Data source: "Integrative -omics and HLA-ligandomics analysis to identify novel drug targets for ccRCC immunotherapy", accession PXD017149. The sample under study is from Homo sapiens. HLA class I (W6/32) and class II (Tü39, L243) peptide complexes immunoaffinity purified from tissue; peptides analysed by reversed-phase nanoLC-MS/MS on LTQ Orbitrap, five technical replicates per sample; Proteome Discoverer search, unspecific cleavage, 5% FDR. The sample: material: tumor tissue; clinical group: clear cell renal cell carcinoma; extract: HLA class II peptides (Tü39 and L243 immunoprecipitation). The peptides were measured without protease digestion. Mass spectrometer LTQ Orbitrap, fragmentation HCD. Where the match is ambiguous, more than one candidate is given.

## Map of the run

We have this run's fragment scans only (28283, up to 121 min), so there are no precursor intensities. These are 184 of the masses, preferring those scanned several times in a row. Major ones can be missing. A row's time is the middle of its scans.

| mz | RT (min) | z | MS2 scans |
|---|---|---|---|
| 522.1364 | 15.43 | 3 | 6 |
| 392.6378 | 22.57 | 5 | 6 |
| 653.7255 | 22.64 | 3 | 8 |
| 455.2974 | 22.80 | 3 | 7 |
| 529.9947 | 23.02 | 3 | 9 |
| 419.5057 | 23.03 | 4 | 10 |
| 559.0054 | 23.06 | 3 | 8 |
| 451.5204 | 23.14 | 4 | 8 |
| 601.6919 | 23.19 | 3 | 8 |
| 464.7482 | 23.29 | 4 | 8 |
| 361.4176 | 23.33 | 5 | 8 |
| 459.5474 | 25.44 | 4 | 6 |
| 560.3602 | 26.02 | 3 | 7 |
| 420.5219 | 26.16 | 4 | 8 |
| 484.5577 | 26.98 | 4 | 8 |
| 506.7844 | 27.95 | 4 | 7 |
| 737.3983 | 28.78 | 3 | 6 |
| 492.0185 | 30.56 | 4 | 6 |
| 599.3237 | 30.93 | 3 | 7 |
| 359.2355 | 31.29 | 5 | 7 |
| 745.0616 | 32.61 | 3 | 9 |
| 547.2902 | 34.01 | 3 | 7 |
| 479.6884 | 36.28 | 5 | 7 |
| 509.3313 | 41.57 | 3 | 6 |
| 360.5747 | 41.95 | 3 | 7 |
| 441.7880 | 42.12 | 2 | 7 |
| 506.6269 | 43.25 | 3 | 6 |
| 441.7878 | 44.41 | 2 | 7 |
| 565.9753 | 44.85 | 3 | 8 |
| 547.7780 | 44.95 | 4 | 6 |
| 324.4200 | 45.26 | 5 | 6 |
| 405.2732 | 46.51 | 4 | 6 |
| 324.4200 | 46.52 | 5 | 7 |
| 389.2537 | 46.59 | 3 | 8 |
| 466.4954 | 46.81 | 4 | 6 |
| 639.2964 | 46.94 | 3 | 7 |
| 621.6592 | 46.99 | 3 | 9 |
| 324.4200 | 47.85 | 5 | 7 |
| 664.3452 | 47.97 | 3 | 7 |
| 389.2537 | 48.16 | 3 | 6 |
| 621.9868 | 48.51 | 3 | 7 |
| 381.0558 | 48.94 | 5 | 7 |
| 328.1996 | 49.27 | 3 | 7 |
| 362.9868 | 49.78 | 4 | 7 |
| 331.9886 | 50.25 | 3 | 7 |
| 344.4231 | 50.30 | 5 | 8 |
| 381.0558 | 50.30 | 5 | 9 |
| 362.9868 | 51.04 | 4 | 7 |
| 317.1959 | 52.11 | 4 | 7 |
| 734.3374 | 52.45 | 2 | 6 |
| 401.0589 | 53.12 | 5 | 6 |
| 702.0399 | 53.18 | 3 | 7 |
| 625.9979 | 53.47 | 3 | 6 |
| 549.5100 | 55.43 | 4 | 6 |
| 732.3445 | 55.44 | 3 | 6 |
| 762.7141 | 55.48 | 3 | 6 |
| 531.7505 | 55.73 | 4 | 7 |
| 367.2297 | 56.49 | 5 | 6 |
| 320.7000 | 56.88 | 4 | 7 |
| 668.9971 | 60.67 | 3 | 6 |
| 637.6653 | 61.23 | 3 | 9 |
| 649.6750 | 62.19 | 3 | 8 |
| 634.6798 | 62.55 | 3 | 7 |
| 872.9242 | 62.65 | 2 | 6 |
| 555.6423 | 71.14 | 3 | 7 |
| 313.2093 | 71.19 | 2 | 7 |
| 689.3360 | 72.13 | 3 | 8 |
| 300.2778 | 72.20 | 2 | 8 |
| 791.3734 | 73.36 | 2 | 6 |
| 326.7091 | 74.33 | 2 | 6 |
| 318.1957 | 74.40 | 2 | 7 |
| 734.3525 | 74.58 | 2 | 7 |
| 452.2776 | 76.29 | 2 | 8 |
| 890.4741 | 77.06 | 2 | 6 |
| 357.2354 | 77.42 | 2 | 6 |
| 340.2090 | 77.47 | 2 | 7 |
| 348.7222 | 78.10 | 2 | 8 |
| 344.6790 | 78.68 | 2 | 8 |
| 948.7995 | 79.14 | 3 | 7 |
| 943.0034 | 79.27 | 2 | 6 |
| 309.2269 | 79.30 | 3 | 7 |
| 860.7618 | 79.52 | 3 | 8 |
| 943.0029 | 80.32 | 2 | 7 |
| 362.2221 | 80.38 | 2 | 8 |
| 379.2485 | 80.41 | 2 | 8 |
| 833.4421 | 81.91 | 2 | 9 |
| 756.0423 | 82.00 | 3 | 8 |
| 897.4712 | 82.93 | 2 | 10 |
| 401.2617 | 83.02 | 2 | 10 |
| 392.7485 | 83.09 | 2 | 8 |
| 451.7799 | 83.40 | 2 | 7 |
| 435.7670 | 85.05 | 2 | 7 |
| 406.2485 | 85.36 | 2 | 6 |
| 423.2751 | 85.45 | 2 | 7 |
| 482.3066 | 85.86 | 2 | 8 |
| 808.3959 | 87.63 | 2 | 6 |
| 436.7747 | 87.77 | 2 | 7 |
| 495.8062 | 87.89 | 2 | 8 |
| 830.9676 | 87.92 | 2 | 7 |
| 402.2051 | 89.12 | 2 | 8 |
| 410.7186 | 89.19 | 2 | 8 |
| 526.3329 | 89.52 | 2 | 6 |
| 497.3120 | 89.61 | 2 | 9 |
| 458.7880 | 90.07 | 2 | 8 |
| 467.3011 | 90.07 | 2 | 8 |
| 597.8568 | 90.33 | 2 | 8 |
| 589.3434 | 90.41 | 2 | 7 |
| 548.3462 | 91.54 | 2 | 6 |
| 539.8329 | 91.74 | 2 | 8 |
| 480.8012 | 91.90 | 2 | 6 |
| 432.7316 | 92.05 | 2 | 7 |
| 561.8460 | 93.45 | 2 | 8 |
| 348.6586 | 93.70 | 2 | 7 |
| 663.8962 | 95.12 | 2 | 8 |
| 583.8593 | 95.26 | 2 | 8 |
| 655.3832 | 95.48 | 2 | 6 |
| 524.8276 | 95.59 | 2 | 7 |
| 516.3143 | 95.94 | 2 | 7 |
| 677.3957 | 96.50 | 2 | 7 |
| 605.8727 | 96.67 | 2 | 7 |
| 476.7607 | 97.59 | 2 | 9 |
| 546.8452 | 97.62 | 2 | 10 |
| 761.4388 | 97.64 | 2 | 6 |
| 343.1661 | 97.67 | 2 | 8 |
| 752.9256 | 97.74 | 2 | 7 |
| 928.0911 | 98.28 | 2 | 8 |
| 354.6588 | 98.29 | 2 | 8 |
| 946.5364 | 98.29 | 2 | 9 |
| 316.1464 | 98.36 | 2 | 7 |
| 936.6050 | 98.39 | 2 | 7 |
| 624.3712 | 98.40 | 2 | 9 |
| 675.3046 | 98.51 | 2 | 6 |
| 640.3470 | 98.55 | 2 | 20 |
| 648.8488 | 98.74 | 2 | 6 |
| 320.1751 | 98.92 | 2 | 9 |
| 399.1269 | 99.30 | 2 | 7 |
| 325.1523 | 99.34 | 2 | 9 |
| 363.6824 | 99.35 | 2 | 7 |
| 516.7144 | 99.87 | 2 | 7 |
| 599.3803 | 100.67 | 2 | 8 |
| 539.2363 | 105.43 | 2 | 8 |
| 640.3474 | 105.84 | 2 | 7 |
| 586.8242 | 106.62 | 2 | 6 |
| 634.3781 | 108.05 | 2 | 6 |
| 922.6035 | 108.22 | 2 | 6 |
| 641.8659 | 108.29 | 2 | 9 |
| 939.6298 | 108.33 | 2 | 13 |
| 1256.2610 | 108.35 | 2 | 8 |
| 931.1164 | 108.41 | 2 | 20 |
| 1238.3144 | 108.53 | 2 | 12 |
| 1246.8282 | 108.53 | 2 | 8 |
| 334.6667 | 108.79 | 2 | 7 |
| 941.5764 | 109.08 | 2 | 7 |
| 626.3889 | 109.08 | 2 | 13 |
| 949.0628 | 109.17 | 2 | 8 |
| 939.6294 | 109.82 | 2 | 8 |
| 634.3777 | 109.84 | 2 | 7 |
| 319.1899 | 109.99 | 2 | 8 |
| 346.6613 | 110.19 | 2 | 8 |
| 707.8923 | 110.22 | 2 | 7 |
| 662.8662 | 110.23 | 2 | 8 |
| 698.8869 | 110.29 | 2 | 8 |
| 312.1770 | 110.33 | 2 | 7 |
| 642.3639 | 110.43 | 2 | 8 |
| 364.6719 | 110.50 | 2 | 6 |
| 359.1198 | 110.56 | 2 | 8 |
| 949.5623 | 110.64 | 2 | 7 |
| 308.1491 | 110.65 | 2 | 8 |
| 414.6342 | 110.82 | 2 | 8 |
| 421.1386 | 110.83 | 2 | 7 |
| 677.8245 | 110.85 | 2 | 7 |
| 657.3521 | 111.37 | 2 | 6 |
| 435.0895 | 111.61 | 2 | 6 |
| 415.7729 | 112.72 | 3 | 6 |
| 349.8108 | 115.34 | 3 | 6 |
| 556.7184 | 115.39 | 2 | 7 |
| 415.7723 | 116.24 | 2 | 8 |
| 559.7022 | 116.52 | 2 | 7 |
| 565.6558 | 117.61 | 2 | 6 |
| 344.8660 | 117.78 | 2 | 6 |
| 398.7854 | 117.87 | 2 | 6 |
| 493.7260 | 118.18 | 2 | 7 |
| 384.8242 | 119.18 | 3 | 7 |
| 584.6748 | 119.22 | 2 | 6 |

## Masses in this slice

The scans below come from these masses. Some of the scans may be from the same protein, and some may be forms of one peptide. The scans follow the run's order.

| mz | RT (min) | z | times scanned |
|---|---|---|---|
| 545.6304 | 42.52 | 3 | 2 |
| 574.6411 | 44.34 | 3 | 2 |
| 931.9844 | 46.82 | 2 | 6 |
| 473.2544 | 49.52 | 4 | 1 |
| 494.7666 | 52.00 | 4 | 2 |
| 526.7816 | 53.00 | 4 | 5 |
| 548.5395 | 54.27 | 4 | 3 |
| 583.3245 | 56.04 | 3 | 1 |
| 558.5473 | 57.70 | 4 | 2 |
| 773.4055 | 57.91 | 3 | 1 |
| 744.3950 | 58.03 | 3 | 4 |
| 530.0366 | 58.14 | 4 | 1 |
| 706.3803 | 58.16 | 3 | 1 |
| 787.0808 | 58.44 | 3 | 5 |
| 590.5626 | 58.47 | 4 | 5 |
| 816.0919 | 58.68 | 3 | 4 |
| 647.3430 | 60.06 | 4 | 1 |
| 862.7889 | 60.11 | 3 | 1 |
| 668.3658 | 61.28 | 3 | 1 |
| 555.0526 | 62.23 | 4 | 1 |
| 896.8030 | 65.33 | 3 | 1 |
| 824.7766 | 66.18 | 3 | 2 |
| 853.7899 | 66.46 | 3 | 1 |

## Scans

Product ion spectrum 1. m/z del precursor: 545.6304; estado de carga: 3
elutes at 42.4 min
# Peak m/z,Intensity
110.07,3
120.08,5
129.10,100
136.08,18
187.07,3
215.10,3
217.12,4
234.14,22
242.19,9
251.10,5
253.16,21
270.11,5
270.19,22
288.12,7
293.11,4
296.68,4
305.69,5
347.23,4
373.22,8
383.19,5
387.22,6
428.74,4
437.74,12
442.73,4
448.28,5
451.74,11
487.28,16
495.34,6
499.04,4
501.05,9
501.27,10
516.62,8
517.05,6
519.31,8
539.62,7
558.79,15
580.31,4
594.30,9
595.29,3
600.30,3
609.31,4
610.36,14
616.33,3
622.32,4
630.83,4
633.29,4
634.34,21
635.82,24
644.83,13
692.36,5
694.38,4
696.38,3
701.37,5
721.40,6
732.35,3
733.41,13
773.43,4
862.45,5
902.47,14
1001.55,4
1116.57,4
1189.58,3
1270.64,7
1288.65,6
Annotation:
mz,ion
234.14,y2
347.23,y3
448.28,y4
519.31,y5
634.34,y6
733.41,y7
862.45,y8
270.19,b2
495.34,b4
610.36,b5
305.69,b5 2+
773.43,b6
387.22,b6 2+
902.47,b7
451.74,b7 2+
1001.55,b8
501.27,b8 2+
1116.57,b9
558.79,b9 2+
594.30,b10 2+
1288.65,b11
644.83,b11 2+
701.37,b12 2+
217.12,y2-NH3
616.33,y6-H2O
253.16,b2-NH3
296.68,b5-H2O 2+
442.73,b7-H2O 2+
1270.64,b11-H2O
635.82,b11-H2O 2+
692.36,b12-H2O 2+
539.62,prec-H2O 3+
187.07,internal-DA
215.10,internal-VD
242.19,internal-LK
270.11,internal-DAT-H2O
288.12,internal-DAT
293.11,internal-YE
633.29,internal-PKDYE
732.35,internal-PKDYEV
136.08,imm Y
Top hit: LRPKDYEVDATLKS
Estimated probability: 0.99
Source protein: Collagen alpha-2(I) chain (COL1A2, P08123)

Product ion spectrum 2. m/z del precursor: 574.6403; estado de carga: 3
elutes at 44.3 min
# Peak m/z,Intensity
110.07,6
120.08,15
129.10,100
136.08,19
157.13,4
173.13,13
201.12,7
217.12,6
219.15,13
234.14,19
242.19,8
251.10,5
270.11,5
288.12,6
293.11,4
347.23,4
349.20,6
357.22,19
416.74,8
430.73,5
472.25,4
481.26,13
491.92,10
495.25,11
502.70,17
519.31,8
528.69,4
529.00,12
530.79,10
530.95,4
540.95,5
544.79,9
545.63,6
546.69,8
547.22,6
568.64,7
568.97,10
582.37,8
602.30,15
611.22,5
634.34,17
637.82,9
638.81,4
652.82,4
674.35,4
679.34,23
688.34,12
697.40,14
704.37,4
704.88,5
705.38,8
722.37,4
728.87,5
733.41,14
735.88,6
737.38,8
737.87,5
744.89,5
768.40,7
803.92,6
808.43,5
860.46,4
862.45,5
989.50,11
Relative to scan 1, the neutral mass is about 87.03 Da heavier. The peaks in common include that scan's y2, y3, y5, y6, y7 and y8. Shifted by that mass, divided by the ion's charge: scan 1's b2 to 357.22 (b3 here), b4 to 582.37 (b5 here), b5 to 697.40 (b6 here), b5 2+ to 349.20 (b6 2+ here), b6 to 860.46 (b7 here).
Annotation:
mz,ion
234.14,y2
347.23,y3
519.31,y5
634.34,y6
733.41,y7
862.45,y8
545.63,y14 3+
201.12,b2
357.22,b3
582.37,b5
697.40,b6
349.20,b6 2+
860.46,b7
430.73,b7 2+
989.50,b8
495.25,b8 2+
544.79,b9 2+
602.30,b10 2+
637.82,b11 2+
688.34,b12 2+
744.89,b13 2+
217.12,y2-NH3
674.35,y12-H2O 2+
679.34,b12-H2O 2+
735.88,b13-H2O 2+
173.13,a2
568.64,prec-H2O 3+
568.97,prec-NH3 3+
242.19,internal-LK
270.11,internal-DAT-H2O
288.12,internal-DAT
293.11,internal-YE
136.08,imm Y
Top hit: SLRPKDYEVDATLKS
Estimated probability: 0.99
Source protein: Collagen alpha-2(I) chain (COL1A2, P08123)

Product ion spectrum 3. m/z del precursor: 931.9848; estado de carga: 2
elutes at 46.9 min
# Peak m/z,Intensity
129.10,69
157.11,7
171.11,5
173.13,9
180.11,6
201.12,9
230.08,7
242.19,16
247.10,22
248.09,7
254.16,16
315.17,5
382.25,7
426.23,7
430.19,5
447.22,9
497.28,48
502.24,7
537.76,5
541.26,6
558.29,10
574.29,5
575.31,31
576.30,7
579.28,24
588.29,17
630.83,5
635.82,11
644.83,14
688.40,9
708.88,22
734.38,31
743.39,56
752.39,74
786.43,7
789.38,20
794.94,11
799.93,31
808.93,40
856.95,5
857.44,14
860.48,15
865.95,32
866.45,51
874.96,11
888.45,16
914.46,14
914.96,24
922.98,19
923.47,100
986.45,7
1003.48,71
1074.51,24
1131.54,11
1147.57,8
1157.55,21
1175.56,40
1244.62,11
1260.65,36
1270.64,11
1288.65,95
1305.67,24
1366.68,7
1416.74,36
Annotation:
mz,ion
247.10,y2
447.22,y4
575.31,y5
688.40,y6
860.48,y8
1366.68,y12
254.16,b2
382.25,b3
497.28,b4
789.38,b6
888.45,b7
1003.48,b8
502.24,b8 2+
1074.51,b9
537.76,b9 2+
1175.56,b10
588.29,b10 2+
1288.65,b11
644.83,b11 2+
1416.74,b12
708.88,b12 2+
752.39,b13 2+
808.93,b14 2+
865.95,b15 2+
230.08,y2-NH3
430.19,y4-NH3
558.29,y5-NH3
986.45,b8-NH3
1157.55,b10-H2O
579.28,b10-H2O 2+
1270.64,b11-H2O
635.82,b11-H2O 2+
743.39,b13-H2O 2+
799.93,b14-H2O 2+
856.95,b15-H2O 2+
857.44,b15-NH3 2+
1147.57,a10
1260.65,a11
922.98,prec-H2O 2+
923.47,prec-NH3 2+
173.13,internal-SL-CO
201.12,internal-SL
242.19,internal-LK
315.17,internal-SLN
866.45,b15 2+ isotope
Top hit: RPKDYEVDATLKSLNN
Estimated probability: 0.99
Source protein: Collagen alpha-2(I) chain (COL1A2, P08123)

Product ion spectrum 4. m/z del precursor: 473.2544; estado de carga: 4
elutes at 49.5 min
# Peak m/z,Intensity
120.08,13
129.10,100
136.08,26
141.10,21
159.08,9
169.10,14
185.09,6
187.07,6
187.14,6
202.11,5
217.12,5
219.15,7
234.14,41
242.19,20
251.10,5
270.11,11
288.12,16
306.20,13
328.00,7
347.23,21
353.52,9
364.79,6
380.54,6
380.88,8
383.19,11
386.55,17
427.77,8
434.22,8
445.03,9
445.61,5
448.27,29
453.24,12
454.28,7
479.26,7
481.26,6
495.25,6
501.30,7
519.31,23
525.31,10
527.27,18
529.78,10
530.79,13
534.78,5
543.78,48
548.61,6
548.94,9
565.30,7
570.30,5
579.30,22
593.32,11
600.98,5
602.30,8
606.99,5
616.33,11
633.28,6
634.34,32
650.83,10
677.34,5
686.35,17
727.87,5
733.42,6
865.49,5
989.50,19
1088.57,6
Against scan 2, this peptide measures about 168.09 Da heavier. Recurring here: scan 2's y2, y3, y5 and y6. Moved by the same mass, divided by the ion's charge: that scan's b3 to 525.31 (b5 here), b6 to 865.49 (b8 here), b8 2+ to 579.30 (b10 2+ here), b10 2+ to 686.35 (b12 2+ here).
Annotation:
mz,ion
234.14,y2
347.23,y3
448.27,y4
519.31,y5
634.34,y6
606.99,y16 3+
169.10,b2
525.31,b5
865.49,b8
579.30,b10 2+
686.35,b12 2+
217.12,y2-NH3
501.30,y5-H2O
616.33,y6-H2O
570.30,b10-H2O 2+
677.34,b12-H2O 2+
141.10,a2
270.11,internal-DAT-H2O
288.12,internal-DAT
454.28,internal-PSLR
136.08,imm Y
Top hit: APSLRPKDYEVDATLKS
Estimated probability: 0.99
Source protein: Collagen alpha-2(I) chain (COL1A2, P08123)

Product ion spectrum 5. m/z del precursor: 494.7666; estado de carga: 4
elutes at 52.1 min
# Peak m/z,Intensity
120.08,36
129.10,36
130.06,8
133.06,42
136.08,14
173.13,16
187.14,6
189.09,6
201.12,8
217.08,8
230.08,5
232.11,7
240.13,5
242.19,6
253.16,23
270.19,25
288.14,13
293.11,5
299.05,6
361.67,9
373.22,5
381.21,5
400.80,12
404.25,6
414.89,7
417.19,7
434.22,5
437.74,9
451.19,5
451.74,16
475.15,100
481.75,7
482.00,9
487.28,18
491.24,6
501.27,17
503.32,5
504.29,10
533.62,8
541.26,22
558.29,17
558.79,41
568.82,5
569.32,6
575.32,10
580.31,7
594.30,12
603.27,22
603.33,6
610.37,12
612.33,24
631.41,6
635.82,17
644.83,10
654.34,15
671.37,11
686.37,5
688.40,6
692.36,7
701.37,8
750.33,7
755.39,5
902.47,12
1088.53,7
Compared with scan 3, this peptide measures about 113.08 Da heavier. Recurring here: scan 3's y5 and y6. Moved by the same mass, divided by the ion's charge: scan 3's b4 to 610.37 (b5 here), b6 to 902.47 (b7 here), b8 2+ to 558.79 (b9 2+ here), b9 2+ to 594.30 (b10 2+ here), b10 2+ to 644.83 (b11 2+ here).
Annotation:
mz,ion
133.06,y1
575.32,y5
688.40,y6
270.19,b2
610.37,b5
902.47,b7
451.74,b7 2+
501.27,b8 2+
558.79,b9 2+
594.30,b10 2+
644.83,b11 2+
701.37,b12 2+
230.08,y2-NH3
558.29,y5-NH3
671.37,y6-NH3
253.16,b2-NH3
635.82,b11-H2O 2+
692.36,b12-H2O 2+
136.08,imm Y
Top hit: LRPKDYEVDATLKSLNN
Estimated probability: 0.99
Source protein: Collagen alpha-2(I) chain (COL1A2, P08123)
Probably mixed in: MREWFSETFQKVKEK, 4+, precursor 494.00. Ions: y3 404.25, b3 417.19, y4 503.32, b4 603.27, y5 631.41, b5 750.33

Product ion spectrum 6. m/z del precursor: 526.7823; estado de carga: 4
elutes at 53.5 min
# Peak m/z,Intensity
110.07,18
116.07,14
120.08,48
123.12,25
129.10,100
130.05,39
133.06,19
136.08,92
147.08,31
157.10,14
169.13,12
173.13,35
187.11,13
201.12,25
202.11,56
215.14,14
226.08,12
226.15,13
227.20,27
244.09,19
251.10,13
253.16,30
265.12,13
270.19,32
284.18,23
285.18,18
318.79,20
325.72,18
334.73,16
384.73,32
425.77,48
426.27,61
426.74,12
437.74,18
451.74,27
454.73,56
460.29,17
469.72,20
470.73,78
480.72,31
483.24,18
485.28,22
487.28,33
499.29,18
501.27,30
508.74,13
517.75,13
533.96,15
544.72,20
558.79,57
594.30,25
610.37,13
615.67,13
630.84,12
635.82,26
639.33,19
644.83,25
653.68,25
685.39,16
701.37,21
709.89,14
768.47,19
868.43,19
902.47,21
Compared with scan 5, the neutral mass is about 128.06 Da heavier. Shared peaks include scan 5's b5, b7, b7 2+, b8 2+, b9 2+, b10 2+, b11 2+ and b12 2+.
Annotation:
mz,ion
147.08,y1
270.19,b2
610.37,b5
902.47,b7
451.74,b7 2+
501.27,b8 2+
558.79,b9 2+
594.30,b10 2+
644.83,b11 2+
701.37,b12 2+
130.05,y1-NH3
244.09,y2-NH3
253.16,b2-NH3
635.82,b11-H2O 2+
136.08,imm Y
Top hit: LRPKDYEVDATLKSLNNQ
Estimated probability: 0.99
Source protein: Collagen alpha-2(I) chain (COL1A2, P08123)

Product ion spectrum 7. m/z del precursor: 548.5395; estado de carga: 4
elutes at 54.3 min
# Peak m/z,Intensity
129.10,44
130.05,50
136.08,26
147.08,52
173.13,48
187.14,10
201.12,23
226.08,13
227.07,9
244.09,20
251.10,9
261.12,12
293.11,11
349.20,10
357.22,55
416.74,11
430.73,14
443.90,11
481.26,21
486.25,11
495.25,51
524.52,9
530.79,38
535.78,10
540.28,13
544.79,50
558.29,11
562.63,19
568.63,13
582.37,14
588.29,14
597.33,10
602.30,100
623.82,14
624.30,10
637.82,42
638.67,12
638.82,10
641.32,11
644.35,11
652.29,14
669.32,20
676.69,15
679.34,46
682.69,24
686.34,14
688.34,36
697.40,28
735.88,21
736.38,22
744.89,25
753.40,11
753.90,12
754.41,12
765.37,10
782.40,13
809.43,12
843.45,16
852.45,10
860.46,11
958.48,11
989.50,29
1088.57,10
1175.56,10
Relative to scan 6, the neutral mass is about 87.03 Da heavier. The peaks in common include that scan's y1. Shifted by that mass, divided by the ion's charge: that scan's b2 to 357.22 (b3 here), b5 to 697.40 (b6 here), b7 to 989.50 (b8 here), b7 2+ to 495.25 (b8 2+ here), b8 2+ to 544.79 (b9 2+ here).
Annotation:
mz,ion
147.08,y1
261.12,y2
201.12,b2
357.22,b3
582.37,b5
697.40,b6
349.20,b6 2+
860.46,b7
430.73,b7 2+
989.50,b8
495.25,b8 2+
1088.57,b9
544.79,b9 2+
602.30,b10 2+
637.82,b11 2+
688.34,b12 2+
744.89,b13 2+
852.45,b15 2+
568.63,b15 3+
644.35,b17 3+
130.05,y1-NH3
244.09,y2-NH3
686.34,y6-NH3
486.25,b8-H2O 2+
535.78,b9-H2O 2+
679.34,b12-H2O 2+
735.88,b13-H2O 2+
173.13,a2
293.11,internal-YE
136.08,imm Y
736.38,b13-H2O 2+ isotope
Top hit: SLRPKDYEVDATLKSLNNQ
Estimated probability: 0.99
Source protein: Collagen alpha-2(I) chain (COL1A2, P08123)

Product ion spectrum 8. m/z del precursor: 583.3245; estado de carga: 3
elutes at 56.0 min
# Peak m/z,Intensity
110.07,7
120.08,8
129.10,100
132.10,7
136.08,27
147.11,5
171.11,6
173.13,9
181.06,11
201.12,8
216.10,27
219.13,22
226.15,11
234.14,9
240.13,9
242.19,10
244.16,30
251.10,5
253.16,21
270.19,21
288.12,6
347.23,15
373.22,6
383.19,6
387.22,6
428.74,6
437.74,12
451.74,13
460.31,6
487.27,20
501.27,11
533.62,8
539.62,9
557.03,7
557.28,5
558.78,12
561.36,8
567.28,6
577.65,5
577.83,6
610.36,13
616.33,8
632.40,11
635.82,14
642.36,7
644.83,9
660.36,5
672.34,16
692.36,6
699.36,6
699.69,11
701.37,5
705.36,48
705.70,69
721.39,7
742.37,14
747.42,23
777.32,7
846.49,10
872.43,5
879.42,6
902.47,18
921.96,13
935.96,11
Against scan 1, this peptide measures about 113.08 Da heavier. The peaks in common include that scan's b5, b6 2+, b7, b7 2+, b8 2+, b9 2+, b11 2+ and b12 2+. Shifted by that mass: scan 1's y2 to 347.23 (y3 here), y3 to 460.31 (y4 here), y4 to 561.36 (y5 here), y5 to 632.40 (y6 here), y6 to 747.42 (y7 here).
Annotation:
mz,ion
132.10,y1
219.13,y2
347.23,y3
460.31,y4
561.36,y5
632.40,y6
747.42,y7
846.49,y8
270.19,b2
610.36,b5
387.22,b6 2+
902.47,b7
451.74,b7 2+
501.27,b8 2+
558.78,b9 2+
644.83,b11 2+
701.37,b12 2+
201.12,y2-H2O
253.16,b2-NH3
635.82,b11-H2O 2+
692.36,b12-H2O 2+
288.12,internal-DAT
136.08,imm Y
Top hit: LRPKDYEVDATLKSL
Estimated probability: 0.99
Source protein: Collagen alpha-2(I) chain (COL1A2, P08123)

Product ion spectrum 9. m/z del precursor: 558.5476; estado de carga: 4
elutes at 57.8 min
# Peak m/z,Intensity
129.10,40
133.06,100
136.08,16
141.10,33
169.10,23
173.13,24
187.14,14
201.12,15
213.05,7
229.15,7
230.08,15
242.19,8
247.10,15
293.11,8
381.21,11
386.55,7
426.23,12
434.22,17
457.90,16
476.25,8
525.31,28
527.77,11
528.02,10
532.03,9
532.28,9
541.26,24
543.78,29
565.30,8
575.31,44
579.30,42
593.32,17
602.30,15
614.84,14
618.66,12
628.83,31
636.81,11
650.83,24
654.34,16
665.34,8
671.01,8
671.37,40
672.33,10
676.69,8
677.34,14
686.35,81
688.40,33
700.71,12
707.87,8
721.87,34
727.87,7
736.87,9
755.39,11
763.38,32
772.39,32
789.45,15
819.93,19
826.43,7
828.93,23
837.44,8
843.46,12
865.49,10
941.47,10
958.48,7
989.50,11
Against scan 5, this peptide measures about 255.12 Da heavier. The peaks in common include scan 5's y1, y5 and y6. Moved by the same mass, divided by the ion's charge: that scan's b2 to 525.31 (b5 here), b5 to 865.49 (b8 here), b7 2+ to 579.30 (b10 2+ here), b8 2+ to 628.83 (b11 2+ here), b9 2+ to 686.35 (b12 2+ here).
Annotation:
mz,ion
133.06,y1
247.10,y2
575.31,y5
688.40,y6
789.45,y7
169.10,b2
525.31,b5
865.49,b8
579.30,b10 2+
628.83,b11 2+
686.35,b12 2+
457.90,b12 3+
721.87,b13 2+
772.39,b14 2+
828.93,b15 2+
230.08,y2-NH3
671.37,y6-NH3
843.46,y8-NH3
958.48,y9-NH3
677.34,b12-H2O 2+
763.38,b14-H2O 2+
819.93,b15-H2O 2+
141.10,a2
173.13,internal-SL-CO
201.12,internal-SL
242.19,internal-LK
293.11,internal-YE
136.08,imm Y
Top hit: APSLRPKDYEVDATLKSLNN
Estimated probability: 0.99
Source protein: Collagen alpha-2(I) chain (COL1A2, P08123)

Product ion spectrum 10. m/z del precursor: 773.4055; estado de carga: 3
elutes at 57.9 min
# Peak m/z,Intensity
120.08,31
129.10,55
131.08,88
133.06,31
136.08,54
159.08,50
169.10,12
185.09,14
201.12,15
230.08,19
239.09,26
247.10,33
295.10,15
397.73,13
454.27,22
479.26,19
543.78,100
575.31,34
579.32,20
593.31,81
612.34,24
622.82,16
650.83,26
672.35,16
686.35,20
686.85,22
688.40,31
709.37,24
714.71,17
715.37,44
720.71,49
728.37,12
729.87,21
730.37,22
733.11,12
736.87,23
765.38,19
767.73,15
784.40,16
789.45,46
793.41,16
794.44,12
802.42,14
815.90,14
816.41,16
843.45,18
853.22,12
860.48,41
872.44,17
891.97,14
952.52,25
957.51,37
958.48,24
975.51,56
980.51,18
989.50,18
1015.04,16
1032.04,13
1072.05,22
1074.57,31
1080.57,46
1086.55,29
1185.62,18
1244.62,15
Relative to scan 9, this peptide measures about 87.03 Da heavier. Shared peaks include scan 9's y1, y2, y5, y6 and y7. Moved by the same mass, divided by the ion's charge: that scan's b5 to 612.34 (b6 here), b8 to 952.52 (b9 here), b10 2+ to 622.82 (b11 2+ here), b11 2+ to 672.35 (b12 2+ here), b12 2+ to 729.87 (b13 2+ here).
Annotation:
mz,ion
133.06,y1
247.10,y2
575.31,y5
688.40,y6
789.45,y7
860.48,y8
975.51,y9
1074.57,y10
1032.04,y18 2+
1080.57,y19 2+
720.71,y19 3+
159.08,b2
612.34,b6
952.52,b9
1244.62,b11
622.82,b11 2+
672.35,b12 2+
729.87,b13 2+
765.38,b14 2+
815.90,b15 2+
872.44,b16 2+
230.08,y2-NH3
843.45,y8-NH3
957.51,y9-H2O
958.48,y9-NH3
479.26,y9-H2O 2+
1185.62,y11-H2O
593.31,y11-H2O 2+
1072.05,y19-NH3 2+
131.08,a2
767.73,prec-NH3 3+
169.10,internal-AP
185.09,internal-PS
201.12,internal-SL
454.27,internal-PSLR
136.08,imm Y
730.37,b13 2+ isotope
816.41,b15 2+ isotope
Top hit: SAPSLRPKDYEVDATLKSLNN
Estimated probability: 0.99
Source protein: Collagen alpha-2(I) chain (COL1A2, P08123)

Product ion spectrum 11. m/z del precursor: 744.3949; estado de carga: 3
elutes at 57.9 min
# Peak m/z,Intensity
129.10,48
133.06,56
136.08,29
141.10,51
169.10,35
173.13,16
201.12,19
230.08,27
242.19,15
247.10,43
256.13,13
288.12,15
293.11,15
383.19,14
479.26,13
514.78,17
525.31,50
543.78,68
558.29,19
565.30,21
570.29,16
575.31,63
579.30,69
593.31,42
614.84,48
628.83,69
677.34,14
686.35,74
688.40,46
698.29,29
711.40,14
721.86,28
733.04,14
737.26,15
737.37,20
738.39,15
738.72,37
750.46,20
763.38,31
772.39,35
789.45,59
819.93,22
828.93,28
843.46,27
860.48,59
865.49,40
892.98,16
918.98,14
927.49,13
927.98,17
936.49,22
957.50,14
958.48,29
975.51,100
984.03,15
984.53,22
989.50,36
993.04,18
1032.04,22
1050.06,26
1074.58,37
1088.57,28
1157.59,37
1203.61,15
Same neutral mass as scan 9, at another charge and at about the same time. Recurring here: scan 9's b13 2+, b14 2+, b15 2+, y1, y2, y5, y6 and y7.
Annotation:
mz,ion
133.06,y1
247.10,y2
575.31,y5
688.40,y6
789.45,y7
860.48,y8
975.51,y9
1074.58,y10
1203.61,y11
1032.04,y18 2+
169.10,b2
256.13,b3
525.31,b5
750.46,b7
865.49,b8
514.78,b9 2+
1157.59,b10
579.30,b10 2+
628.83,b11 2+
686.35,b12 2+
721.86,b13 2+
772.39,b14 2+
828.93,b15 2+
892.98,b16 2+
936.49,b17 2+
993.04,b18 2+
1050.06,b19 2+
230.08,y2-NH3
558.29,y5-NH3
843.46,y8-NH3
957.50,y9-H2O
958.48,y9-NH3
570.29,b10-H2O 2+
677.34,b12-H2O 2+
763.38,b14-H2O 2+
819.93,b15-H2O 2+
927.49,b17-H2O 2+
927.98,b17-NH3 2+
984.03,b18-H2O 2+
141.10,a2
738.39,prec-H2O 3+
738.72,prec-NH3 3+
173.13,internal-SL-CO
201.12,internal-SL
242.19,internal-LK
288.12,internal-DAT
293.11,internal-YE
136.08,imm Y
984.53,b18-H2O 2+ isotope
Top hit: APSLRPKDYEVDATLKSLNN
Estimated probability: 0.99
Source protein: Collagen alpha-2(I) chain (COL1A2, P08123)

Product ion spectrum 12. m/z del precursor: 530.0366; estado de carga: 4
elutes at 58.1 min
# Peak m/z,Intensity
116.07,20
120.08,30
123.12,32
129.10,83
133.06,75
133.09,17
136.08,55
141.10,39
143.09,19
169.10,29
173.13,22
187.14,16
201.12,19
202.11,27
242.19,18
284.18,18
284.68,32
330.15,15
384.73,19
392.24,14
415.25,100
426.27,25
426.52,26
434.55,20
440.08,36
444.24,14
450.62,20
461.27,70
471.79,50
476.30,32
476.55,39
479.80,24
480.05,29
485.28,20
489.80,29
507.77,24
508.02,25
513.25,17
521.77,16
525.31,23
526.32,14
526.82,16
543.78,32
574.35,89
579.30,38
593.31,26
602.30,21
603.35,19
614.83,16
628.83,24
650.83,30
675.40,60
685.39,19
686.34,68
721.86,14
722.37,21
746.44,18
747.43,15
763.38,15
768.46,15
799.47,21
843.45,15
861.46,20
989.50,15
Against scan 9, the neutral mass is about 114.04 Da lighter. Recurring here: that scan's b2, b5, b10 2+, b11 2+, b12 2+, b13 2+ and y1. Shifted by that mass: that scan's y5 to 461.27 (y4 here), y6 to 574.35 (y5 here), y7 to 675.40 (y6 here).
Annotation:
mz,ion
133.06,y1
461.27,y4
574.35,y5
675.40,y6
746.44,y7
861.46,y8
169.10,b2
525.31,b5
579.30,b10 2+
628.83,b11 2+
686.34,b12 2+
721.86,b13 2+
444.24,y4-NH3
843.45,y8-H2O
763.38,b14-H2O 2+
141.10,a2
136.08,imm Y
722.37,b13 2+ isotope
Top hit: APSLRPKDYEVDATLKSLN
Estimated probability: 0.99
Source protein: Collagen alpha-2(I) chain (COL1A2, P08123)

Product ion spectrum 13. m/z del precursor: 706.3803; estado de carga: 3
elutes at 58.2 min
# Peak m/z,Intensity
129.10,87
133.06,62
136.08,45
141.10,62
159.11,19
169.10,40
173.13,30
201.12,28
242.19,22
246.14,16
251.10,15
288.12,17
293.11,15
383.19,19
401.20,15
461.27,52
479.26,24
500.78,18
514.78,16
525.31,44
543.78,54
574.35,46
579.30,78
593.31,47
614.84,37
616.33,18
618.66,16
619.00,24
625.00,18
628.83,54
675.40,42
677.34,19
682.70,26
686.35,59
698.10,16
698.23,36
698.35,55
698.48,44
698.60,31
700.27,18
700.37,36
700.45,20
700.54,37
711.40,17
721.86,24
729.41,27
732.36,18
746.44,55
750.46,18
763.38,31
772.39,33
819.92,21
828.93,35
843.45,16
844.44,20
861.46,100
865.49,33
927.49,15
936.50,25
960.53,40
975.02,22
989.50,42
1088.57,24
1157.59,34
The same neutral mass as scan 12, in a different charge state and at about the same time. The peaks in common include scan 12's b12 2+, b13 2+, y1, y4, y5, y6, y7 and y8.
Annotation:
mz,ion
133.06,y1
246.14,y2
461.27,y4
574.35,y5
675.40,y6
746.44,y7
861.46,y8
960.53,y9
975.02,y17 2+
682.70,y18 3+
169.10,b2
525.31,b5
750.46,b7
865.49,b8
514.78,b9 2+
1157.59,b10
579.30,b10 2+
628.83,b11 2+
686.35,b12 2+
721.86,b13 2+
772.39,b14 2+
828.93,b15 2+
936.50,b17 2+
729.41,y7-NH3
843.45,y8-H2O
844.44,y8-NH3
677.34,b12-H2O 2+
763.38,b14-H2O 2+
819.92,b15-H2O 2+
927.49,b17-H2O 2+
141.10,a2
700.37,prec-H2O 3+
173.13,internal-SL-CO
201.12,internal-SL
242.19,internal-LK
288.12,internal-DAT
293.11,internal-YE
401.20,internal-DATL
732.36,internal-PKDYEV
136.08,imm Y
Top hit: APSLRPKDYEVDATLKSLN
Estimated probability: 0.99
Source protein: Collagen alpha-2(I) chain (COL1A2, P08123)

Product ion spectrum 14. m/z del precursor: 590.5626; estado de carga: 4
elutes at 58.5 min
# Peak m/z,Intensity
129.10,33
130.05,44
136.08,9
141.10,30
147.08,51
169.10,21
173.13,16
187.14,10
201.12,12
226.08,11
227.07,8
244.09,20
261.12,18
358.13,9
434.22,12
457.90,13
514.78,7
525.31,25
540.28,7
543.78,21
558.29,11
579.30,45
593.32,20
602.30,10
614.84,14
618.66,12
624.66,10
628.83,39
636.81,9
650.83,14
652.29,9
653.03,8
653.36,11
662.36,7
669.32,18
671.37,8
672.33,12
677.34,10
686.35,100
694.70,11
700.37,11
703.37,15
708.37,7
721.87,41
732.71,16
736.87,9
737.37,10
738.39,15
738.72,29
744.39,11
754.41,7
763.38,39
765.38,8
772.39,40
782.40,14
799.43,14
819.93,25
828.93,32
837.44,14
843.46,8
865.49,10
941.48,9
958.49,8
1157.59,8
Relative to scan 11, this peptide measures about 128.06 Da heavier. Shared peaks include that scan's b9 2+, b10, b10 2+, b11 2+, b12 2+, b13 2+, b14 2+ and b15 2+. Moved by the same mass: that scan's y1 to 261.12 (y2 here), y5 to 703.37 (y6 here).
Annotation:
mz,ion
147.08,y1
261.12,y2
703.37,y6
169.10,b2
525.31,b5
865.49,b8
514.78,b9 2+
1157.59,b10
579.30,b10 2+
628.83,b11 2+
686.35,b12 2+
457.90,b12 3+
721.87,b13 2+
772.39,b14 2+
828.93,b15 2+
624.66,b17 3+
662.36,b18 3+
700.37,b19 3+
738.39,b20 3+
130.05,y1-NH3
244.09,y2-NH3
358.13,y3-NH3
799.43,y7-NH3
677.34,b12-H2O 2+
763.38,b14-H2O 2+
819.93,b15-H2O 2+
141.10,a2
173.13,internal-SL-CO
201.12,internal-SL
136.08,imm Y
738.72,b20 3+ isotope
Top hit: APSLRPKDYEVDATLKSLNNQ
Estimated probability: 0.99
Source protein: Collagen alpha-2(I) chain (COL1A2, P08123)

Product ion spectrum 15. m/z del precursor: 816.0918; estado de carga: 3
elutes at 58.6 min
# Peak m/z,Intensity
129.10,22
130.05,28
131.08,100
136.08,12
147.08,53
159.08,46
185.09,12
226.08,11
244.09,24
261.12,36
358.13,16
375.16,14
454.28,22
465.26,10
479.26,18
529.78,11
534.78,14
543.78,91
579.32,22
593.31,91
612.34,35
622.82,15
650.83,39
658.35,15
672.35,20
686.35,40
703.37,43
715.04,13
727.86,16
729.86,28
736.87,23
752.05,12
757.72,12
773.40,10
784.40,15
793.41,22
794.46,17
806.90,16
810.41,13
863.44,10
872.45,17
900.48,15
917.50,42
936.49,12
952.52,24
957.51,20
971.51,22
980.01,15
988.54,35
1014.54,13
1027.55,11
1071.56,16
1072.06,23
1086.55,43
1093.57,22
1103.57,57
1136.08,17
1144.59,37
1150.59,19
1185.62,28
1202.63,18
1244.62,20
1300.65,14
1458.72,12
Relative to scan 14, this peptide measures about 87.03 Da heavier. Recurring here: scan 14's y1, y2 and y6. Moved by the same mass, divided by the ion's charge: scan 14's b5 to 612.34 (b6 here), b8 to 952.52 (b9 here), b10 to 1244.62 (b11 here), b10 2+ to 622.82 (b11 2+ here), b11 2+ to 672.35 (b12 2+ here).
Annotation:
mz,ion
147.08,y1
261.12,y2
375.16,y3
703.37,y6
917.50,y8
988.54,y9
1103.57,y10
1202.63,y11
1144.59,y20 2+
159.08,b2
612.34,b6
952.52,b9
1244.62,b11
622.82,b11 2+
672.35,b12 2+
1458.72,b13
729.86,b13 2+
872.45,b16 2+
936.49,b17 2+
980.01,b18 2+
1093.57,b20 2+
1150.59,b21 2+
130.05,y1-NH3
244.09,y2-NH3
358.13,y3-NH3
686.35,y6-NH3
900.48,y8-NH3
971.51,y9-NH3
1086.55,y10-NH3
1136.08,y20-NH3 2+
806.90,b15-H2O 2+
863.44,b16-H2O 2+
1027.55,b19-H2O 2+
131.08,a2
810.41,prec-NH3 3+
185.09,internal-PS
454.28,internal-PSLR
136.08,imm Y
Top hit: SAPSLRPKDYEVDATLKSLNNQ
Estimated probability: 0.99
Source protein: Collagen alpha-2(I) chain (COL1A2, P08123)

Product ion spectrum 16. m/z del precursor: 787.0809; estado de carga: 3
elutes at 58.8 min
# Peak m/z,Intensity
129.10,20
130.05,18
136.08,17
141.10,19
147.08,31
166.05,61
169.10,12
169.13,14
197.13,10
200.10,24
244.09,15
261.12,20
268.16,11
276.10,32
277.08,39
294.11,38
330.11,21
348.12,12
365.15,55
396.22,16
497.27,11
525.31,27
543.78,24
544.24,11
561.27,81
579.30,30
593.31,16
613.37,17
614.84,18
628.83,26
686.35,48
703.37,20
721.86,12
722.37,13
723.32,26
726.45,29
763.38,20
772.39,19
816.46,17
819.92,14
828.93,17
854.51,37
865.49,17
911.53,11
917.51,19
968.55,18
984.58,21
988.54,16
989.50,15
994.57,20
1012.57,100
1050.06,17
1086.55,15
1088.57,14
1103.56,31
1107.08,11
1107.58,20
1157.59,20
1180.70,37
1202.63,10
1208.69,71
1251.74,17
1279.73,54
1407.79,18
Same neutral mass as scan 14, in a different charge state and at about the same time. Shared peaks include that scan's b11 2+, b12 2+, b13 2+, b14 2+, b15 2+, y1, y2 and y6.
Annotation:
mz,ion
147.08,y1
261.12,y2
703.37,y6
816.46,y7
917.51,y8
988.54,y9
1103.56,y10
1202.63,y11
169.10,b2
525.31,b5
865.49,b8
1157.59,b10
579.30,b10 2+
628.83,b11 2+
686.35,b12 2+
721.86,b13 2+
772.39,b14 2+
828.93,b15 2+
1050.06,b19 2+
1107.08,b20 2+
130.05,y1-NH3
244.09,y2-NH3
1086.55,y10-NH3
763.38,b14-H2O 2+
819.92,b15-H2O 2+
141.10,a2
136.08,imm Y
722.37,b13 2+ isotope
1107.58,b20 2+ isotope
Top hit: APSLRPKDYEVDATLKSLNNQ
Estimated probability: 0.99
Source protein: Collagen alpha-2(I) chain (COL1A2, P08123)

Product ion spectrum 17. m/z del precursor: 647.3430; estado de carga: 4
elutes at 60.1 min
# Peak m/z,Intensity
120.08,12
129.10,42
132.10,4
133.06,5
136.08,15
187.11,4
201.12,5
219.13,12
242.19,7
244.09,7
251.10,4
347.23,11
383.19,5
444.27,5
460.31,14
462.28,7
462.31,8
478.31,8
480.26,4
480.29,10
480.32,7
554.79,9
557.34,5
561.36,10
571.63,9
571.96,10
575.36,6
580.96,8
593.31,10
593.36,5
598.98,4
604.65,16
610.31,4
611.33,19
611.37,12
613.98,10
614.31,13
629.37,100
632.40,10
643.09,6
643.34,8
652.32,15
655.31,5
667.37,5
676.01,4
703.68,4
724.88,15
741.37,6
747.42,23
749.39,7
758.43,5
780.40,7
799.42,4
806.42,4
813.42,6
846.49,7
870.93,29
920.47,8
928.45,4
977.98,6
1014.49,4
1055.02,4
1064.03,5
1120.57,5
Against scan 8, the neutral mass is about 838.39 Da heavier. Shared peaks include that scan's y1, y2, y3, y4, y5, y6, y7 and y8. Shifted by that mass, divided by the ion's charge: that scan's b6 2+ to 806.42 (b14 2+ here), b7 2+ to 870.93 (b15 2+ here), b8 2+ to 920.47 (b16 2+ here), b9 2+ to 977.98 (b17 2+ here), b11 2+ to 1064.03 (b19 2+ here).
Annotation:
mz,ion
132.10,y1
219.13,y2
347.23,y3
460.31,y4
561.36,y5
632.40,y6
747.42,y7
846.49,y8
244.09,b2
655.31,b6
554.79,b10 2+
667.37,b12 2+
724.88,b13 2+
806.42,b14 2+
870.93,b15 2+
580.96,b15 3+
920.47,b16 2+
613.98,b16 3+
977.98,b17 2+
652.32,b17 3+
676.01,b18 3+
1064.03,b19 2+
1120.57,b20 2+
201.12,y2-H2O
1055.02,b19-H2O 2+
643.09,prec-NH3 4+
136.08,imm Y
614.31,b16 3+ isotope
643.34,prec-NH3 4+ isotope
Top hit: DQPRSAPSLRPKDYEVDATLKSL
Estimated probability: 0.99
Source protein: Collagen alpha-2(I) chain (COL1A2, P08123)

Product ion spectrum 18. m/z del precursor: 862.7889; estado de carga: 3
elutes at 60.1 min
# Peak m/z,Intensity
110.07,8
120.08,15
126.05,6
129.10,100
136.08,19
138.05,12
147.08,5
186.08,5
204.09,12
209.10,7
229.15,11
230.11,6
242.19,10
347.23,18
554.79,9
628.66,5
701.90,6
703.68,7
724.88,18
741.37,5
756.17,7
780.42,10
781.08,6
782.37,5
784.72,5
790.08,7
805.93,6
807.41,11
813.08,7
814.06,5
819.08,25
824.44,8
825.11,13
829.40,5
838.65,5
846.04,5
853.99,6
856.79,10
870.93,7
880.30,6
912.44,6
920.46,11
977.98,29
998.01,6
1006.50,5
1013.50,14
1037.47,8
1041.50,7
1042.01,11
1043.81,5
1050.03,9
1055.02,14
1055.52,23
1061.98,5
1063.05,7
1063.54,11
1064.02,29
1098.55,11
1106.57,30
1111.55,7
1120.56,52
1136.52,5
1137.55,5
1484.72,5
The same neutral mass as scan 17, at another charge and at about the same time. Shared peaks include scan 17's b10 2+, b13 2+, b15 2+, b16 2+, b17 2+, b19 2+, b20 2+ and y3.
Annotation:
mz,ion
347.23,y3
824.44,y22 3+
554.79,b10 2+
724.88,b13 2+
870.93,b15 2+
920.46,b16 2+
977.98,b17 2+
1013.50,b18 2+
1064.02,b19 2+
1120.56,b20 2+
1055.02,b19-H2O 2+
1055.52,b19-NH3 2+
1111.55,b20-H2O 2+
856.79,prec-H2O 3+
136.08,imm Y
Top hit: DQPRSAPSLRPKDYEVDATLKSL
Estimated probability: 0.90
Source protein: Collagen alpha-2(I) chain (COL1A2, P08123)

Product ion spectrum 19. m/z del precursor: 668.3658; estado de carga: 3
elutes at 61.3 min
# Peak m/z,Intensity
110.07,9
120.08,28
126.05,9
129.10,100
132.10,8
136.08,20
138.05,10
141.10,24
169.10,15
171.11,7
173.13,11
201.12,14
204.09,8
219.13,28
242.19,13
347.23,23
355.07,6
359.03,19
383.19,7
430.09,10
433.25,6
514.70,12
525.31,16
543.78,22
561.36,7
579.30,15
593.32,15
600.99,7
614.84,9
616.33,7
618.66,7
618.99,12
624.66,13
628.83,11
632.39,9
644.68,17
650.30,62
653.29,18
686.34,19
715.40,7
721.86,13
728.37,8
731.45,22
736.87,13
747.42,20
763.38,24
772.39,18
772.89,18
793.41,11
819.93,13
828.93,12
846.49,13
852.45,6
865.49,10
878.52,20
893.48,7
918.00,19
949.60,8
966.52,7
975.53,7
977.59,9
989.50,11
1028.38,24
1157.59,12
Relative to scan 4, the neutral mass is about 113.09 Da heavier. The peaks in common include that scan's b2, b5, b8, b10 2+ and b12 2+. Shifted by that mass, divided by the ion's charge: that scan's y2 to 347.23 (y3 here), y4 to 561.36 (y5 here), y5 to 632.39 (y6 here), y6 to 747.42 (y7 here), y16 3+ to 644.68 (y17 3+ here).
Annotation:
mz,ion
132.10,y1
219.13,y2
347.23,y3
561.36,y5
632.39,y6
747.42,y7
846.49,y8
975.53,y9
918.00,y16 2+
966.52,y17 2+
644.68,y17 3+
169.10,b2
525.31,b5
865.49,b8
433.25,b8 2+
1157.59,b10
579.30,b10 2+
628.83,b11 2+
686.34,b12 2+
721.86,b13 2+
772.39,b14 2+
828.93,b15 2+
201.12,y2-H2O
763.38,b14-H2O 2+
819.93,b15-H2O 2+
141.10,a2
136.08,imm Y
772.89,b14 2+ isotope
Top hit: APSLRPKDYEVDATLKSL
Estimated probability: 0.99
Source protein: Collagen alpha-2(I) chain (COL1A2, P08123)
Probably mixed in: RPIPPGLFVPECDAHGHY, 3+, precursor 669.00. Ions: b7 731.45, b8 878.52, b9 977.59, y9 1028.38

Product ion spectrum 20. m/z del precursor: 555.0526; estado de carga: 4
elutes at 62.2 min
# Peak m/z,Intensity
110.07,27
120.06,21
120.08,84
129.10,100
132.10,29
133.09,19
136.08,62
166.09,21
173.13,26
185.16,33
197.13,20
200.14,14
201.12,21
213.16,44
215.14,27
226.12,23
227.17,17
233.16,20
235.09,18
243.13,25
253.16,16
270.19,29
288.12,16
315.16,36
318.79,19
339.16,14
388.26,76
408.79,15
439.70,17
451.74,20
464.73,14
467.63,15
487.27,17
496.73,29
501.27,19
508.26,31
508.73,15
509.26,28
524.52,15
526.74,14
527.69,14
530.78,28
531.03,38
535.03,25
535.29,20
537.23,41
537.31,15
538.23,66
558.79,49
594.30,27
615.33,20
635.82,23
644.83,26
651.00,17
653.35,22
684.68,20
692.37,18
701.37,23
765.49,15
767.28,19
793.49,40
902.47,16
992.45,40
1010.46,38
Against scan 6, this peptide measures about 113.08 Da heavier. Shared peaks include that scan's b2, b7, b7 2+, b8 2+, b9 2+, b10 2+, b11 2+ and b12 2+.
Annotation:
mz,ion
132.10,y1
270.19,b2
902.47,b7
451.74,b7 2+
501.27,b8 2+
558.79,b9 2+
594.30,b10 2+
644.83,b11 2+
701.37,b12 2+
615.33,b16 3+
653.35,b17 3+
243.13,y2-NH3
253.16,b2-NH3
635.82,b11-H2O 2+
692.37,b12-H2O 2+
288.12,internal-DAT
315.16,internal-SLN
136.08,imm Y
Top hit: LRPKDYEVDATLKSLNNQI
Estimated probability: 0.99
Source protein: Collagen alpha-2(I) chain (COL1A2, P08123)

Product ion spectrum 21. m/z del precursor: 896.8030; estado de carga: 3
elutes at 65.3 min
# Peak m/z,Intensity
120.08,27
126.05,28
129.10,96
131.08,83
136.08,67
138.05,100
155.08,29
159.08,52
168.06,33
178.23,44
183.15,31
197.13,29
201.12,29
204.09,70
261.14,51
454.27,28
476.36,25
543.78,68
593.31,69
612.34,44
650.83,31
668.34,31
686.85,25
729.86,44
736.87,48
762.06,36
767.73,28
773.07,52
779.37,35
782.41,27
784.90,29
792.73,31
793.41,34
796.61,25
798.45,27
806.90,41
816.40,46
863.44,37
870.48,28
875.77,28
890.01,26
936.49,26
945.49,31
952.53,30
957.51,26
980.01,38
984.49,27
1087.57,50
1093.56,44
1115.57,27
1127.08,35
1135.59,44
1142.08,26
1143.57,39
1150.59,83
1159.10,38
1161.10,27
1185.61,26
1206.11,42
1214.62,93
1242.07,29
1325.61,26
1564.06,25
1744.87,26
Relative to scan 15, the neutral mass is about 242.13 Da heavier. Recurring here: that scan's b2, b6, b9, b13 2+, b17 2+, b18 2+, b20 2+ and b21 2+. Moved by the same mass: that scan's y6 to 945.49 (y8 here).
Annotation:
mz,ion
261.14,y2
945.49,y8
159.08,b2
612.34,b6
952.53,b9
1115.57,b10
729.86,b13 2+
936.49,b17 2+
980.01,b18 2+
1093.56,b20 2+
1150.59,b21 2+
1214.62,b22 2+
806.90,b15-H2O 2+
863.44,b16-H2O 2+
1142.08,b21-NH3 2+
1206.11,b22-NH3 2+
131.08,a2
454.27,internal-PSLR
136.08,imm Y
Top hit: SAPSLRPKDYEVDATLKSLNNQIE
Estimated probability: 0.90
Source protein: Collagen alpha-2(I) chain (COL1A2, P08123)

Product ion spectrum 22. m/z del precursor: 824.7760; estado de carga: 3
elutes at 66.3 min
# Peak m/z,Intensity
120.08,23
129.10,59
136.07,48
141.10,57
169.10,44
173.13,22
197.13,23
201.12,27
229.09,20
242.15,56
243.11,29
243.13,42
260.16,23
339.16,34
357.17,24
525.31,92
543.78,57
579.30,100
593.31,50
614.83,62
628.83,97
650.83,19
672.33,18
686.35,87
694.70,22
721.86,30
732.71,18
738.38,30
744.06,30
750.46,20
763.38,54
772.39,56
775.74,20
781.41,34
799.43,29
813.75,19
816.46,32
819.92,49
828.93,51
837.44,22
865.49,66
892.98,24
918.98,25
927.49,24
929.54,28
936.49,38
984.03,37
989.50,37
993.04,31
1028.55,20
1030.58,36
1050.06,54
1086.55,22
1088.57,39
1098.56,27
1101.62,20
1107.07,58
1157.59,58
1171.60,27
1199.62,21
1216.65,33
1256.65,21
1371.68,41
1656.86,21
Relative to scan 14, the neutral mass is about 113.08 Da heavier. Shared peaks include scan 14's b8, b10, b10 2+, b11 2+, b12 2+, b13 2+, b14 2+ and b15 2+. Shifted by that mass: scan 14's y1 to 260.16 (y2 here), y6 to 816.46 (y7 here).
Annotation:
mz,ion
260.16,y2
816.46,y7
929.54,y8
1030.58,y9
1101.62,y10
1216.65,y11
169.10,b2
525.31,b5
750.46,b7
865.49,b8
1028.55,b9
1157.59,b10
579.30,b10 2+
1256.65,b11
628.83,b11 2+
1371.68,b12
686.35,b12 2+
721.86,b13 2+
772.39,b14 2+
1656.86,b15
828.93,b15 2+
892.98,b16 2+
936.49,b17 2+
993.04,b18 2+
1050.06,b19 2+
1107.07,b20 2+
242.15,y2-H2O
243.13,y2-NH3
357.17,y3-NH3
799.43,y7-NH3
1199.62,y11-NH3
763.38,b14-H2O 2+
819.92,b15-H2O 2+
927.49,b17-H2O 2+
984.03,b18-H2O 2+
1098.56,b20-NH3 2+
141.10,a2
173.13,internal-SL-CO
201.12,internal-SL
229.09,internal-NN
243.11,internal-NQ
136.07,imm Y
Top hit: APSLRPKDYEVDATLKSLNNQI
Estimated probability: 0.99
Source protein: Collagen alpha-2(I) chain (COL1A2, P08123)

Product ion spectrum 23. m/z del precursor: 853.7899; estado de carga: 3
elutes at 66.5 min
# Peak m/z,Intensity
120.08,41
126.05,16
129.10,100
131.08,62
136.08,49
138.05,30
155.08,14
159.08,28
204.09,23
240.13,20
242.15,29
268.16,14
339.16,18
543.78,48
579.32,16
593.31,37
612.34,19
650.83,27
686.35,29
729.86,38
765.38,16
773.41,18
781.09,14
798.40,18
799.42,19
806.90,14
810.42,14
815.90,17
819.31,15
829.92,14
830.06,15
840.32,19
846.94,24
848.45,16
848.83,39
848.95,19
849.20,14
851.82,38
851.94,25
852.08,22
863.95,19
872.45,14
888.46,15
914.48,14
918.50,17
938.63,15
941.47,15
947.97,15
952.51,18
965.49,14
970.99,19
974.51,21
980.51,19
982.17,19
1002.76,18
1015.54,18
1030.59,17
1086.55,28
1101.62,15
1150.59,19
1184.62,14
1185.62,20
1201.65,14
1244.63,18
Against scan 22, this peptide measures about 87.04 Da heavier. Recurring here: that scan's y9 and y10. Moved by the same mass, divided by the ion's charge: scan 22's b5 to 612.34 (b6 here), b8 to 952.51 (b9 here), b10 to 1244.63 (b11 here), b12 2+ to 729.86 (b13 2+ here), b13 2+ to 765.38 (b14 2+ here).
Annotation:
mz,ion
1030.59,y9
1101.62,y10
974.51,y17 2+
159.08,b2
612.34,b6
952.51,b9
1244.63,b11
729.86,b13 2+
765.38,b14 2+
815.90,b15 2+
872.45,b16 2+
1150.59,b21 2+
242.15,y2-H2O
799.42,y7-NH3
965.49,y17-H2O 2+
806.90,b15-H2O 2+
970.99,b18-H2O 2+
131.08,a2
136.08,imm Y
Top hit: SAPSLRPKDYEVDATLKSLNNQI
Estimated probability: 0.90
Source protein: Collagen alpha-2(I) chain (COL1A2, P08123)

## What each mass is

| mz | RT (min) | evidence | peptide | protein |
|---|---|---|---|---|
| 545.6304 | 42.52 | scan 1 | LRPKDYEVDATLKS | COL1A2 |
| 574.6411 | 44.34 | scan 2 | SLRPKDYEVDATLKS | COL1A2 |
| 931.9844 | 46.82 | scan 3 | RPKDYEVDATLKSLNN | COL1A2 |
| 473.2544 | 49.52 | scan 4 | APSLRPKDYEVDATLKS | COL1A2 |
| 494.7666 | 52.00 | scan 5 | LRPKDYEVDATLKSLNN | COL1A2 |
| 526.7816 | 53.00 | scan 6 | LRPKDYEVDATLKSLNNQ | COL1A2 |
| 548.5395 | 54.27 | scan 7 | SLRPKDYEVDATLKSLNNQ | COL1A2 |
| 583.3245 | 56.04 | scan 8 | LRPKDYEVDATLKSL | COL1A2 |
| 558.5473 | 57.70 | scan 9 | APSLRPKDYEVDATLKSLNN | COL1A2 |
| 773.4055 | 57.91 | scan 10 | SAPSLRPKDYEVDATLKSLNN | COL1A2 |
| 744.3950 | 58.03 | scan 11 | APSLRPKDYEVDATLKSLNN | COL1A2 |
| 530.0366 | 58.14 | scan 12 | APSLRPKDYEVDATLKSLN | COL1A2 |
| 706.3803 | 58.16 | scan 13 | APSLRPKDYEVDATLKSLN | COL1A2 |
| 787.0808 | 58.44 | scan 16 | APSLRPKDYEVDATLKSLNNQ | COL1A2 |
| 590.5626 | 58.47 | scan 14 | APSLRPKDYEVDATLKSLNNQ | COL1A2 |
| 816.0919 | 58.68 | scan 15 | SAPSLRPKDYEVDATLKSLNNQ | COL1A2 |
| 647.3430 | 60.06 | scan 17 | DQPRSAPSLRPKDYEVDATLKSL | COL1A2 |
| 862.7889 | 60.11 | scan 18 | DQPRSAPSLRPKDYEVDATLKSL | COL1A2 |
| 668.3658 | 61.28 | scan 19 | APSLRPKDYEVDATLKSL | COL1A2 |
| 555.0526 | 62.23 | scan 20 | LRPKDYEVDATLKSLNNQI | COL1A2 |
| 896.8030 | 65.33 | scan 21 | SAPSLRPKDYEVDATLKSLNNQIE | COL1A2 |
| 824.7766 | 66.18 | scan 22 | APSLRPKDYEVDATLKSLNNQI | COL1A2 |
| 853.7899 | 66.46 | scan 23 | SAPSLRPKDYEVDATLKSLNNQI | COL1A2 |

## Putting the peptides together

- Scans 1, 2, 3, 4, 5, 6, 7, 8, 9, 10, 11, 12, 13, 14, 15, 16, 17, 18, 19, 20, 21, 22 and 23: 19 peptides of Collagen alpha-2(I) chain (COL1A2, P08123). These scans cover residues 1120-1147 of its 1366 residues.